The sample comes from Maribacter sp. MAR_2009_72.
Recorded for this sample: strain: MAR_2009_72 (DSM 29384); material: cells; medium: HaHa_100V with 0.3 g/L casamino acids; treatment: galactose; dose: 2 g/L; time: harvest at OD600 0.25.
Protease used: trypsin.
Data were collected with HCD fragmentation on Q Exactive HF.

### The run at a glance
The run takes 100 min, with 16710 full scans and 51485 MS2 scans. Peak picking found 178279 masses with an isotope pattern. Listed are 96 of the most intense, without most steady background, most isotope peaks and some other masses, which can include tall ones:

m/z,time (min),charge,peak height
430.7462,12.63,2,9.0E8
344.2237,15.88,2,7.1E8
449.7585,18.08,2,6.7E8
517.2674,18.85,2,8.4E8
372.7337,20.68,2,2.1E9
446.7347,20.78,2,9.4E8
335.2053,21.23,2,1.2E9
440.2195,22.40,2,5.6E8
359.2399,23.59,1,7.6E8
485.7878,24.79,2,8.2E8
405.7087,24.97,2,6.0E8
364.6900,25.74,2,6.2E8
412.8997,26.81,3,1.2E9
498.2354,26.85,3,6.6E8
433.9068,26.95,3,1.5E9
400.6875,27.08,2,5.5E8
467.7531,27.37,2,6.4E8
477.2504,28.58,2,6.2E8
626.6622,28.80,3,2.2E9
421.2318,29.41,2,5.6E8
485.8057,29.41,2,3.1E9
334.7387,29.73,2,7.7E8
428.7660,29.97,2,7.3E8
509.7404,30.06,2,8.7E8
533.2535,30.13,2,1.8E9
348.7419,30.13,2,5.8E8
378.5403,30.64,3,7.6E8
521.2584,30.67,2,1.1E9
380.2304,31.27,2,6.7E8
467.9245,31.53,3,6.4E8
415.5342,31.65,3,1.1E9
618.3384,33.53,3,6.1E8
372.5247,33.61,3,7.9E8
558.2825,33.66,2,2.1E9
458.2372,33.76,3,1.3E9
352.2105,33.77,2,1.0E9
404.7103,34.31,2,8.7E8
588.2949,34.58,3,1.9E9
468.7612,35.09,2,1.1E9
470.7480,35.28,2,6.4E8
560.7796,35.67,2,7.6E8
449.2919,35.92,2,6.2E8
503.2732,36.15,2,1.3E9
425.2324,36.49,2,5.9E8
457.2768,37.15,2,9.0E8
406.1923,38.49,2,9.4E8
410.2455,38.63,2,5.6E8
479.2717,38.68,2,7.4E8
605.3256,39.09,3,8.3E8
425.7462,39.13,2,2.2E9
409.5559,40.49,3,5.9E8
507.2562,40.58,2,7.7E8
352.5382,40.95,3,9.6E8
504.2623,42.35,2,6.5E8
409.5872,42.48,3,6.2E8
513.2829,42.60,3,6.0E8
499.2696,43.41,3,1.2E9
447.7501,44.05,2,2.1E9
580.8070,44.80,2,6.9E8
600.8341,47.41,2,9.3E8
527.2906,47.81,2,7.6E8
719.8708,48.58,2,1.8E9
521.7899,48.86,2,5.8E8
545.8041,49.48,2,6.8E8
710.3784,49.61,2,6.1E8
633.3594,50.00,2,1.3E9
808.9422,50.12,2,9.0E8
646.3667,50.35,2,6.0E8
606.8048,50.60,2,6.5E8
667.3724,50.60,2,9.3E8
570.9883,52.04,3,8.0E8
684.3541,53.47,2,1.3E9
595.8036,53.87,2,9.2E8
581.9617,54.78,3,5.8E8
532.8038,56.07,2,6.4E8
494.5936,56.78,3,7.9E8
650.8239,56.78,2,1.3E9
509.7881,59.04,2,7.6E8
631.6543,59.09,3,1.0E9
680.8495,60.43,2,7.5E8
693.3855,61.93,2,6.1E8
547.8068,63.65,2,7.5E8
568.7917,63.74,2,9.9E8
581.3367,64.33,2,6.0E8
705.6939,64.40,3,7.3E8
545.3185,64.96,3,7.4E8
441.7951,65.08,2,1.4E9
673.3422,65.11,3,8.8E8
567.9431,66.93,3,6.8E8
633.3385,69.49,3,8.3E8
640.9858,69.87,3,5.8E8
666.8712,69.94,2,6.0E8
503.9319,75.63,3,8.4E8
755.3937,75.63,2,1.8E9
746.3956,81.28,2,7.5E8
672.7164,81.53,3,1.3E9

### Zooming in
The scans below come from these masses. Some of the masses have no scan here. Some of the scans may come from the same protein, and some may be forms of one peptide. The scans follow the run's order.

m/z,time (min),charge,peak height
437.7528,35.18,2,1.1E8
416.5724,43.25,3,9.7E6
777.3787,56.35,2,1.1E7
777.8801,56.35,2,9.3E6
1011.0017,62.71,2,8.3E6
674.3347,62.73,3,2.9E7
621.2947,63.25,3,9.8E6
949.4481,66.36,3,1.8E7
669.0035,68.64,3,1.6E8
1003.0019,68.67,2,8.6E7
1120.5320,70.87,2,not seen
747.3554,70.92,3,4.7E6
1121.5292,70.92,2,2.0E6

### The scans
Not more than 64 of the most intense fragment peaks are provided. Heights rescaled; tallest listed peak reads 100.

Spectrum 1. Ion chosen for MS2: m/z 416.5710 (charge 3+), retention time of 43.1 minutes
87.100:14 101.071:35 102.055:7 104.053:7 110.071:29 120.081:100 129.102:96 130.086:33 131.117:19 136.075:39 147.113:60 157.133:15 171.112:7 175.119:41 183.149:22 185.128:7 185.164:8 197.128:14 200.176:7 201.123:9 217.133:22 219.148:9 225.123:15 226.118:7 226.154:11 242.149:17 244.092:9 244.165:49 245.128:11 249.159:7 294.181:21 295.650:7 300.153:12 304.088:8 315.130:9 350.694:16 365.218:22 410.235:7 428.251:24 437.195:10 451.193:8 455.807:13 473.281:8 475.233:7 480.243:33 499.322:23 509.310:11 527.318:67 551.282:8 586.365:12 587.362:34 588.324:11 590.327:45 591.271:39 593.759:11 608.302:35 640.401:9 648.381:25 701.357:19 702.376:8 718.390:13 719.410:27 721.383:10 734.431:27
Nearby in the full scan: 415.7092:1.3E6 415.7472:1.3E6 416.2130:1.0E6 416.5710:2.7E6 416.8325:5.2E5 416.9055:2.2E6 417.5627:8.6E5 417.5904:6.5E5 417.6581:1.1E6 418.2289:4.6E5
Best hit: KVAEVIQDAFK
Certainty: secure
Matched peaks: imm(F) at 120.081 | y1-H2O at 129.102 | b5 at 527.318 | y1 at 147.113 | y5-NH3 at 591.271 | y5 at 608.302 | imm(Q) at 101.071 | y1-NH3 at 130.086 | y4 at 480.243 | b4 at 428.251 | a5 at 499.322 | y3 at 365.218 | y2 at 294.181 | int. VAE at 300.153 | b5-H2O at 509.310 | y6 at 721.383 | int. QDA at 315.130 | b6 at 640.401 | y5-H2O++ at 295.650 | b4-H2O at 410.235 | a2 at 200.176 | imm(E) at 102.055

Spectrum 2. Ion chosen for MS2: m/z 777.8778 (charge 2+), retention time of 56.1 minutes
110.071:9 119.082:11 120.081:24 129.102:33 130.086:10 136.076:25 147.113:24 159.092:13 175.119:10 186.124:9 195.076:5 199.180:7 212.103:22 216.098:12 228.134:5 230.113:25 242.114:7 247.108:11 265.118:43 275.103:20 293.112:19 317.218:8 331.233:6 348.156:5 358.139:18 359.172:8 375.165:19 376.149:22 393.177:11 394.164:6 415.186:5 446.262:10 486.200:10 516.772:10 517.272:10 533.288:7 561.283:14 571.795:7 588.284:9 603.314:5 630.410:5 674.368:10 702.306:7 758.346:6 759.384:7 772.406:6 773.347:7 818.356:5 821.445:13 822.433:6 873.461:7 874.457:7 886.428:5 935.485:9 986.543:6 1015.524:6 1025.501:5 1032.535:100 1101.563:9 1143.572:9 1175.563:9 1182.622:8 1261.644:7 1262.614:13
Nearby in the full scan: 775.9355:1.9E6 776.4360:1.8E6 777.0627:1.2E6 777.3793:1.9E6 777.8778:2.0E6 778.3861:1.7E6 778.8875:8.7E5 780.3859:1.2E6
Best hit: EYTQPNFIDDAIK picked at isotope +1
Certainty: secure
Matched peaks: y9 at 1032.535 | a2 at 265.118 | y1-H2O at 129.102 | imm(Y) at 136.076 | int. TQ at 230.113 | imm(F) at 120.081 | y1 at 147.113 | int. PN at 212.103 | b3-H2O at 376.149 | b2-H2O at 275.103 | b2 at 293.112 | int. YTQ-H2O at 375.165 | y5 at 561.283 | y7 at 821.445 | int. YTQ at 393.177 | y9++ M+1 at 517.272 | y1-NH3 at 130.086 | y4 at 446.262 | y6 at 674.368 | y9++ at 516.772 | y10-NH3 at 1143.572 | y8 at 935.485 | int. PNF at 359.172 | y10-H2O++ at 571.795 | y11 at 1261.644 | int. PNFIDD at 702.306 | b3 at 394.164 | y9-NH3 at 1015.524 | y3 at 331.233 | int. IDDA at 415.186

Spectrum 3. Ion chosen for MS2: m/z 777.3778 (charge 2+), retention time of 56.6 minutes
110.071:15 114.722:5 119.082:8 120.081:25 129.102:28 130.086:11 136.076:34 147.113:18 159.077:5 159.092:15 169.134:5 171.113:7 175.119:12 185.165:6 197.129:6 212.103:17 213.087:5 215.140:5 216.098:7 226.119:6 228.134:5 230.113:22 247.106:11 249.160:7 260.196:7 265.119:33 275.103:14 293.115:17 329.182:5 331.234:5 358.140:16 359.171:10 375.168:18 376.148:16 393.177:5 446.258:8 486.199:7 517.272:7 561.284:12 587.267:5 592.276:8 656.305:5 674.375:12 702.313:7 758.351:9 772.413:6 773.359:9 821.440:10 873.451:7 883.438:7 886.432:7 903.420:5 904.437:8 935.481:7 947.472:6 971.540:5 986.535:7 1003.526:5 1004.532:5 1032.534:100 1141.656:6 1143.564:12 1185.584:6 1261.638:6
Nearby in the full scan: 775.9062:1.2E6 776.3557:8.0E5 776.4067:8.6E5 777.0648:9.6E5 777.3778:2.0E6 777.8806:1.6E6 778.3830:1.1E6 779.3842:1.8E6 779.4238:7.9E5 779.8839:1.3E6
Best hit: EYTQPNFIDDAIK
Certainty: secure
Matched peaks: y9 at 1032.534 | imm(Y) at 136.076 | a2 at 265.119 | y1-H2O at 129.102 | imm(F) at 120.081 | int. TQ at 230.113 | y1 at 147.113 | int. YTQ-H2O at 375.168 | b2 at 293.115 | int. PN at 212.103 | b3-H2O at 376.148 | b2-H2O at 275.103 | y6 at 674.375 | y10-NH3 at 1143.564 | y5 at 561.284 | y1-NH3 at 130.086 | int. PNF at 359.171 | y7 at 821.440 | y4 at 446.258 | y8 at 935.481 | y2 at 260.196 | y11 at 1261.638 | int. QP at 226.119 | y6-NH3++ at 329.182 | y3 at 331.234 | int. YTQ at 393.177

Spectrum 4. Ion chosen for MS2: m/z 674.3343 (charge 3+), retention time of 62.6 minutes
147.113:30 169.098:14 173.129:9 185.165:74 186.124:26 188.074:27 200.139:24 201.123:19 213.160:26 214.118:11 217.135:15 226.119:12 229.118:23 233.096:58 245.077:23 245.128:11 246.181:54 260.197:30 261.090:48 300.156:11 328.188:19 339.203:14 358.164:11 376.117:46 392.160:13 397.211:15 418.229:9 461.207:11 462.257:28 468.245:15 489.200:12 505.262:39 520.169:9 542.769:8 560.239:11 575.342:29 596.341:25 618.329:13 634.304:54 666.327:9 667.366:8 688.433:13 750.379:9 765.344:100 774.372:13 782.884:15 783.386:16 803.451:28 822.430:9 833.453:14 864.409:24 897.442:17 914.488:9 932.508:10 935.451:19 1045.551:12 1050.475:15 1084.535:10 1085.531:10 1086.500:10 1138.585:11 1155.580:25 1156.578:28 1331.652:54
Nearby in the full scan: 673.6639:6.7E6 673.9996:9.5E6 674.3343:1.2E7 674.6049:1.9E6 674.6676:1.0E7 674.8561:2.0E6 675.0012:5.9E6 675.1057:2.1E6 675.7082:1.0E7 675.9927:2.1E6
Best hit: VIDEPFM[Oxidation]QNQDIISDLK
Certainty: secure
Matched peaks: a2 at 185.165 | y1 at 147.113 | y2 at 260.197 | y5 at 575.342 | y7 at 803.451 | y4 at 462.257 | y10-NH3 at 1156.578 | b2 at 213.160 | b3 at 328.188 | y13++ M+1 at 783.386 | y13++ at 782.884 | y13-NH3++ at 774.372 | y6 at 688.433 | int. DEPF at 489.200 | y9 at 1045.551 | int. IDE at 358.164 | y8-NH3 at 914.488

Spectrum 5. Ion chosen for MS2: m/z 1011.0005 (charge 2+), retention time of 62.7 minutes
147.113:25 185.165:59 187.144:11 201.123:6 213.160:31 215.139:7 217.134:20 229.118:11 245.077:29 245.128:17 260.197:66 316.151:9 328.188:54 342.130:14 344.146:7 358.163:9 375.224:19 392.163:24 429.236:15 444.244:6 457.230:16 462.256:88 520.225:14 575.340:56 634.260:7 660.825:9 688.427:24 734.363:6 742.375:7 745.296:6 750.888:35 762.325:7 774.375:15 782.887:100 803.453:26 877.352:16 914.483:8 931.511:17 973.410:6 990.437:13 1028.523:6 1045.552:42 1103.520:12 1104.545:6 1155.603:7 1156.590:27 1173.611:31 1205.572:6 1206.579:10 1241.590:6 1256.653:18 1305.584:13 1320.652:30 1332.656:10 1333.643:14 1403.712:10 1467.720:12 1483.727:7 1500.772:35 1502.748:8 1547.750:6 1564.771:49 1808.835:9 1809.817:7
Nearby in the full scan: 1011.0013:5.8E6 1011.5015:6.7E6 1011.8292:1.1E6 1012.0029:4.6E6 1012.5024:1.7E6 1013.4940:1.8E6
The same neutral mass as scan 4, in a different charge state and at about the same time. Recurring here: that scan's y1, y2, y4, y5, y6, y7, y9 and y13++.
Best hit: VIDEPFM[Oxidation]QNQDIISDLK
Certainty: secure
Matched peaks: y13++ at 782.887 | y4 at 462.256 | y2 at 260.197 | a2 at 185.165 | y5 at 575.340 | b3 at 328.188 | y13 at 1564.771 | y9 at 1045.552 | y13-CH4SO++ at 750.888 | y13-CH4SO at 1500.772 | b2 at 213.160 | y10 at 1173.611 | y11 at 1320.652 | int. DE at 245.077 | y10-NH3 at 1156.590 | y7 at 803.453 | y1 at 147.113 | int. PFM[Oxidation] at 392.163 | y6 at 688.427 | int. PF-CO at 217.134 | y3 at 375.224 | y11-CH4SO at 1256.653 | y8 at 931.511 | int. PF at 245.128 | b4 at 457.230 | a4 at 429.236 | y13-NH3++ at 774.375 | int. DEP at 342.130 | int. PFM[Oxidation]Q at 520.225 | y12 at 1467.720 | int. ID at 229.118 | y12-CH4SO at 1403.712 | y11++ at 660.825 | int. ISD at 316.151 | int. IDE at 358.163 | y15 at 1808.835 | y8-NH3 at 914.483 | y10-H2O at 1155.603 | int. PFM[Oxidation]QNQ at 762.325 | y9-NH3 at 1028.523 | y12++ at 734.363 | int. IS at 201.123 | y13-NH3 at 1547.750 | y4-H2O at 444.244

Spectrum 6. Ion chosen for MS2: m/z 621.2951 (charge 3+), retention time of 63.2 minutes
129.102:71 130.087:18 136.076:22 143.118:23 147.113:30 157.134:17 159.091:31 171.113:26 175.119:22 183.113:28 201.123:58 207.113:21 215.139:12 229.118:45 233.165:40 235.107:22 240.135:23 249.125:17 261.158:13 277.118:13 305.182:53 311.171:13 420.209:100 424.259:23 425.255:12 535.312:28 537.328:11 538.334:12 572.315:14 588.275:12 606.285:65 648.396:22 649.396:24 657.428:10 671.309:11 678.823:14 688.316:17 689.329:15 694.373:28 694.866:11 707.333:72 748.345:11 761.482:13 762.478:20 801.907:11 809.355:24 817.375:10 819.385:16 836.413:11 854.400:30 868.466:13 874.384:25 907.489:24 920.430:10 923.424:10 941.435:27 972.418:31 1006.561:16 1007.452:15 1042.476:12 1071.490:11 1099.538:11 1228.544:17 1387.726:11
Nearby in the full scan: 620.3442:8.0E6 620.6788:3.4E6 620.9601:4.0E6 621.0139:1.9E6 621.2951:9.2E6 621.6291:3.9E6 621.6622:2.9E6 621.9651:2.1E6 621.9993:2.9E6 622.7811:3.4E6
Best hit: LDFEKDATSFTWN[Deamidated]GTK picked at isotope +1
Certainty: favoured
Matched peaks: y4 at 420.209 | y6 at 707.333 | y1-H2O at 129.102 | y5 at 606.285 | a2 at 201.123 | y3 at 305.182 | b2 at 229.118 | imm(W) at 159.091 | y7 at 854.400 | y1 at 147.113 | y8 at 941.435 | y15++ at 874.384 | int. SF at 235.107 | int. SF-CO at 207.113 | y1-NH3 at 130.087 | int. FT at 249.125 | y11 at 1228.544 | b7 at 819.385 | b9 at 1007.452 | y6-H2O at 689.329 | y12++ at 678.823 | int. FE at 277.118 | y5-H2O at 588.275 | y9 at 1042.476 | b6 at 748.345 | b8 at 920.430 | y8-H2O at 923.424

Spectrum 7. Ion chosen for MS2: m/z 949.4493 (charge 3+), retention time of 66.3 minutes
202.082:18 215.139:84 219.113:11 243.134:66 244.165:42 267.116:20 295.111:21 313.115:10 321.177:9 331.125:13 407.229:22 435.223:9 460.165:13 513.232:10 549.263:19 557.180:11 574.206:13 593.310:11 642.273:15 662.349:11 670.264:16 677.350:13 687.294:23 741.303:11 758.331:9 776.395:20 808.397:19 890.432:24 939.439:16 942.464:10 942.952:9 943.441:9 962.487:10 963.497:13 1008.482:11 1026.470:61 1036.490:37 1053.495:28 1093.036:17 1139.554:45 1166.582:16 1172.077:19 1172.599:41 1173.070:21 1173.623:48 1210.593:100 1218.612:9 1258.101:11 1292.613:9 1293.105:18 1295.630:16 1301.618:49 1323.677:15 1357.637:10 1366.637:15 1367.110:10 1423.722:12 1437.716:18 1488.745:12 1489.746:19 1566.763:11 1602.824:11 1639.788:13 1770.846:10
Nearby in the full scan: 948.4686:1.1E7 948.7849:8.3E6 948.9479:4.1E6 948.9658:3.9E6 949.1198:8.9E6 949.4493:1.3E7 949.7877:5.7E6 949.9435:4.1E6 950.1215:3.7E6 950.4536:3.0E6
Best hit: IESGDGTLGMLMTDKELYNNLNNSSK picked at isotope +2
Certainty: secure
Matched peaks: a2 at 215.139 | b2 at 243.134 | b19-NH3++ at 1026.470 | y24++ at 1301.618 | b21-H2O++ at 1139.554 | y18++ at 1036.490 | y9 at 1053.495 | y8 at 890.432 | y7 at 776.395 | y5 at 549.263 | y21++ at 1172.077 | int. NS at 202.082 | y24-NH3++ at 1293.105 | y19++ at 1093.036 | y10 at 1166.582 | y11 at 1295.630 | b7-H2O at 642.273 | int. GDGT at 331.125 | y14 at 1639.788 | y12 at 1423.722 | y6 at 662.349 | y23++ at 1258.101 | y25-NH3++ at 1357.637 | y16++ at 942.464 | y15 at 1770.846 | y3 at 321.177 | y24-H2O++ at 1292.613 | y4 at 435.223

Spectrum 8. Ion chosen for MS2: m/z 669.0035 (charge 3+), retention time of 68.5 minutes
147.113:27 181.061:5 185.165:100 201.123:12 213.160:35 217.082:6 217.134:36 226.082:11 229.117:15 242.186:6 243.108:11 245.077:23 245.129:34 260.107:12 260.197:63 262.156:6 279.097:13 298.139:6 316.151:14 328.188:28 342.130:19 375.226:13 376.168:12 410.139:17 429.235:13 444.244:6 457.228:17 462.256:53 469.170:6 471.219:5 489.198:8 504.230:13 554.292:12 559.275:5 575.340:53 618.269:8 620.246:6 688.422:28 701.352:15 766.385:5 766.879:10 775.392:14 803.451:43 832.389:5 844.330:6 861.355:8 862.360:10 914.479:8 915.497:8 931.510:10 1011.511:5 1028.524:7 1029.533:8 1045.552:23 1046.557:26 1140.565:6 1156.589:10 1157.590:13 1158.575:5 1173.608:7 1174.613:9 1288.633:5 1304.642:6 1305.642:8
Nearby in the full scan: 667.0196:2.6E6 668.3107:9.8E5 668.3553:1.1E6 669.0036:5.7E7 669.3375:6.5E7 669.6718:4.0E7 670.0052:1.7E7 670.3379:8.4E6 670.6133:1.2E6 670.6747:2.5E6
Against scan 4, this peptide measures about 15.99 Da lighter. Recurring here: that scan's b3, y1, y2, y4, y5, y6, y7 and y9.
Best hit: VIDEPFMQNQDIISDLK
Certainty: secure
Matched peaks: a2 at 185.165 | y2 at 260.197 | y4 at 462.256 | y5 at 575.340 | y7 at 803.451 | int. PF-CO at 217.134 | b2 at 213.160 | int. PF at 245.129 | y6 at 688.422 | b3 at 328.188 | y1 at 147.113 | y9 M+1 at 1046.557 | y9 at 1045.552 | int. DE at 245.077 | int. DEP at 342.130 | b4 at 457.228 | b6 at 701.352 | int. ID at 229.117 | int. ISD at 316.151 | a4 at 429.235 | y10-NH3 M+1 at 1157.590 | int. PFMQ at 504.230 | y3 at 375.226 | int. MQ at 260.107 | int. IS at 201.123 | int. PFM at 376.168 | int. QN at 243.108 | y8 at 931.510 | y10-NH3 at 1156.589 | y10 M+1 at 1174.613 | y11 M+1 at 1305.642 | y9-NH3 M+1 at 1029.533 | y8-NH3 at 914.479 | int. DEPF at 489.198 | int. PFMQN at 618.269 | y9-NH3 at 1028.524 | y10 at 1173.608 | y2-H2O at 242.186 | int. DE-CO at 217.082 | y11 at 1304.642 | int. ISD-H2O at 298.139 | y4-H2O at 444.244 | int. NQDI at 471.219 | b7 at 832.389 | y13-NH3++ at 766.385

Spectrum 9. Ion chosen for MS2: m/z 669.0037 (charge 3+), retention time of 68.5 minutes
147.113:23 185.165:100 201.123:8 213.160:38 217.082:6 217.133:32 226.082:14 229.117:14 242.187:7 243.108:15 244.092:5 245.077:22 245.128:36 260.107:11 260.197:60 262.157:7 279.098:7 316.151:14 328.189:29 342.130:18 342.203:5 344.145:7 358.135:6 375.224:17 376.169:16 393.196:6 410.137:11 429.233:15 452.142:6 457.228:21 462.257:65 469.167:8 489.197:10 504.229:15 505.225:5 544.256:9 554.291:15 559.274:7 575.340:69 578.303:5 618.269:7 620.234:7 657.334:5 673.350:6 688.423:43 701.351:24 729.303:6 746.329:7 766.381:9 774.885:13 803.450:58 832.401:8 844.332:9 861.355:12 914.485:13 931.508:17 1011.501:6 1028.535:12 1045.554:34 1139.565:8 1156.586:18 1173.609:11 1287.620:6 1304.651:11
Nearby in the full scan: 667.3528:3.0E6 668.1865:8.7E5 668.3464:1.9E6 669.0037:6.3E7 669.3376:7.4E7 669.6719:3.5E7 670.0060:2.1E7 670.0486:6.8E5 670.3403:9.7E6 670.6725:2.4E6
Same precursor as scan 8 and at about the same time. The peaks in common include that scan's y4, y5, y6, y7, y8, y9, y10 and y11.
Best hit: VIDEPFMQNQDIISDLK
Certainty: secure
Matched peaks: a2 at 185.165 | y5 at 575.340 | y4 at 462.257 | y2 at 260.197 | y7 at 803.450 | y6 at 688.423 | b2 at 213.160 | int. PF at 245.128 | y9 at 1045.554 | int. PF-CO at 217.133 | b3 at 328.189 | b6 at 701.351 | y1 at 147.113 | int. DE at 245.077 | b4 at 457.228 | y10-NH3 at 1156.586 | int. DEP at 342.130 | y3 at 375.224 | y8 at 931.508 | int. PFM at 376.169 | a4 at 429.233 | int. PFMQ at 504.229 | int. QN at 243.108 | int. ID at 229.117 | int. ISD at 316.151 | y8-NH3 at 914.485 | y13++ at 774.885 | y9-NH3 at 1028.535 | y11 at 1304.651 | y10 at 1173.609 | int. MQ at 260.107 | int. DEPF at 489.197 | y13-NH3++ at 766.381 | int. IS at 201.123 | int. PFMQN at 618.269 | int. PFMQNQ at 746.329 | y2-H2O at 242.187 | y11-NH3 at 1287.620 | int. DE-CO at 217.082 | int. NQD at 358.135 | y10-H2O++ at 578.303 | int. DII at 342.203 | int. QD at 244.092

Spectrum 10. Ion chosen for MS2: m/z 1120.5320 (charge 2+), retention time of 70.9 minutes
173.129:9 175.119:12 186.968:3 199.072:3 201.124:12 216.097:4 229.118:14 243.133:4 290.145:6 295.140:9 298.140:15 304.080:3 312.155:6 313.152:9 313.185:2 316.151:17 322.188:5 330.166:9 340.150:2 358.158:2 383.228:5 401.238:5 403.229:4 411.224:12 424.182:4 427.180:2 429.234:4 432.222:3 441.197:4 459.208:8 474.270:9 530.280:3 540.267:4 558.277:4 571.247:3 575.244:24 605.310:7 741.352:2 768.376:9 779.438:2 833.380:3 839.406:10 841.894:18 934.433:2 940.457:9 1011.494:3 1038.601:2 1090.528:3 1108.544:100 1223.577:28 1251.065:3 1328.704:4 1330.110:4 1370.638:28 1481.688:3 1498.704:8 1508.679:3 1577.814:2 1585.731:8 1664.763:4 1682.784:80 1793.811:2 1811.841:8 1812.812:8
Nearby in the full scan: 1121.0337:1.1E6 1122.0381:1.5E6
Best hit: VESIEPSQFDPATAYMALDR
Certainty: secure
Matched peaks: y10 at 1108.544 | y15 at 1682.784 | y12 at 1370.638 | y11 at 1223.577 | int. PSQFD at 575.244 | y15++ at 841.894 | b3 at 316.151 | b3-H2O at 298.140 | b2 at 229.118 | a2 at 201.124 | b4-H2O at 411.224 | y1 at 175.119 | y7 at 839.406 | int. ESI at 330.166 | int. PSQ-H2O at 295.140 | int. PSQ at 313.152 | y6 at 768.376 | y8 at 940.457 | y4 at 474.270 | y16 at 1811.841 | int. ESIE at 459.208 | y13 at 1498.704 | y14 at 1585.731 | y5 at 605.310 | int. ESI-H2O at 312.155 | y2 at 290.145 | a4 at 401.238 | int. SQ at 216.097 | b5-H2O at 540.267 | b4 at 429.234 | y15-H2O at 1664.763 | y3 at 403.229 | int. IE at 243.133 | b5 at 558.277 | a5 at 530.280 | y15-NH3++ at 833.380 | y10-H2O at 1090.528 | y9 at 1011.494 | y16-H2O at 1793.811

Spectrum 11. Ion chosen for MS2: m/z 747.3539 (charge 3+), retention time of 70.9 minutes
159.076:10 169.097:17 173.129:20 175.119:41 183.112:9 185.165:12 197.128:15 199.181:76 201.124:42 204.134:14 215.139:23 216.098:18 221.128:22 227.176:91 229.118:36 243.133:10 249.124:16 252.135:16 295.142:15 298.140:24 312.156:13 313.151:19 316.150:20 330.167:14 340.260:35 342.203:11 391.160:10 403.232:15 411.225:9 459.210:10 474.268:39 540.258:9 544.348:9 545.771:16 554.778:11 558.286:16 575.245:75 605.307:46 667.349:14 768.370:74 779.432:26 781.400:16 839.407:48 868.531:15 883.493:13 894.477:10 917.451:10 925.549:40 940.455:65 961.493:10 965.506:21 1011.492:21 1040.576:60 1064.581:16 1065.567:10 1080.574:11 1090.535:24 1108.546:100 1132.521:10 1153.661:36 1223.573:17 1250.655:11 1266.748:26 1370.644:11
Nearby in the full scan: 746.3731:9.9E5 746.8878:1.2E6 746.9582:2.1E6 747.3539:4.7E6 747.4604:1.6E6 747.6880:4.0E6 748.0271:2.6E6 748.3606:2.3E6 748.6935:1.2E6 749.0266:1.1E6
The same neutral mass as scan 10, in a different charge state and at about the same time. Shared peaks include that scan's y5, y6, y7, y8, y9, y10, y11 and y12.
Best hit: VESIEPSQFDPATAYMALDR
Certainty: secure
Matched peaks: y10 at 1108.546 | int. PSQFD at 575.245 | y6 at 768.370 | y8 at 940.455 | y7 at 839.407 | y5 at 605.307 | a2 at 201.124 | y1 at 175.119 | y4 at 474.268 | b2 at 229.118 | y10-H2O at 1090.535 | b3-H2O at 298.140 | int. IE-CO at 215.139 | y9 at 1011.492 | b3 at 316.150 | int. PSQ at 313.151 | int. SQ at 216.098 | y11 at 1223.573 | int. PA at 169.097 | y10-H2O++ at 545.771 | y3 at 403.232 | int. PSQ-H2O at 295.142 | int. ESI at 330.167 | int. ESI-H2O at 312.156 | y10++ at 554.778 | y12 at 1370.644 | b10 at 1132.521 | int. IE at 243.133 | int. QFD at 391.160 | int. ESIE at 459.210 | b4-H2O at 411.225

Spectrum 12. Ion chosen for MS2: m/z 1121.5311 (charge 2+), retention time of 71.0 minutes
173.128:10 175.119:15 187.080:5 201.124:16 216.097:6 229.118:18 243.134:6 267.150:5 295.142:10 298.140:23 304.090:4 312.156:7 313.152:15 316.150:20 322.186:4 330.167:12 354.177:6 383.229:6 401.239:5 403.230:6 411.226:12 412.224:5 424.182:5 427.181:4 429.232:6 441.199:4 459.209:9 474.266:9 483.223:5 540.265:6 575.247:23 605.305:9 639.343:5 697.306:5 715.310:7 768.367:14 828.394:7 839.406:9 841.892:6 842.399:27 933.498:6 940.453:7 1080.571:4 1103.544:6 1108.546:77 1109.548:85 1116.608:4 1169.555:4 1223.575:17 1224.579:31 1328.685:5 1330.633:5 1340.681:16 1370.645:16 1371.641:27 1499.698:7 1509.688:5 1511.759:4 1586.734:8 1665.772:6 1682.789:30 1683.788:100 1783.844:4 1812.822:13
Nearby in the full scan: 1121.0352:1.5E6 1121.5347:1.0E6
Best hit: VESIEPSQ[Deamidated]FDPATAYMALDR picked at isotope +1
Certainty: favoured
Competing matches: VESIEPSQFDPATAYMALDR picked at isotope +2 (outside chance)
Deamidation and a 13C precursor both add about 1 Da.
Matched peaks, assuming the first: y15 at 1683.788 | y10 M+1 at 1109.548 | y10 at 1108.546 | y11 M+1 at 1224.579 | y12 M+1 at 1371.641 | y15++ at 842.399 | b3-H2O at 298.140 | b3 at 316.150 | b2 at 229.118 | y11 at 1223.575 | a2 at 201.124 | y12 at 1370.645 | y1 at 175.119 | y6 at 768.367 | y16 at 1812.822 | int. ESI at 330.167 | b4-H2O at 411.226 | y7 at 839.406 | y4 at 474.266 | y5 at 605.305 | int. ESIE at 459.209 | y14 at 1586.734 | y13 at 1499.698 | int. ESI-H2O at 312.156 | y8 at 940.453 | y15-H2O at 1665.772 | y3 at 403.230 | int. IE at 243.134 | b4 at 429.232 | b5-H2O at 540.265 | a4 at 401.239

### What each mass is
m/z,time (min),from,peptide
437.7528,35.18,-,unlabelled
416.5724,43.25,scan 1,KVAEVIQDAFK
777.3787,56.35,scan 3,EYTQPNFIDDAIK
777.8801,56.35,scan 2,EYTQPNFIDDAIK picked at isotope +1
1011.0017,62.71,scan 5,VIDEPFM[Oxidation]QNQDIISDLK
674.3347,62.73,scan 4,VIDEPFM[Oxidation]QNQDIISDLK
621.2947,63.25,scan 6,LDFEKDATSFTWN[Deamidated]GTK picked at isotope +1 (uncertain)
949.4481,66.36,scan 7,IESGDGTLGMLMTDKELYNNLNNSSK picked at isotope +2
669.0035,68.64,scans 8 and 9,VIDEPFMQNQDIISDLK
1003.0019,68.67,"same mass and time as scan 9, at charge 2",VIDEPFMQNQDIISDLK
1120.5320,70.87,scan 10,VESIEPSQFDPATAYMALDR
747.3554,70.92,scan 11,VESIEPSQFDPATAYMALDR
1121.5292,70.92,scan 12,VESIEPSQ[Deamidated]FDPATAYMALDR picked at isotope +1 (uncertain)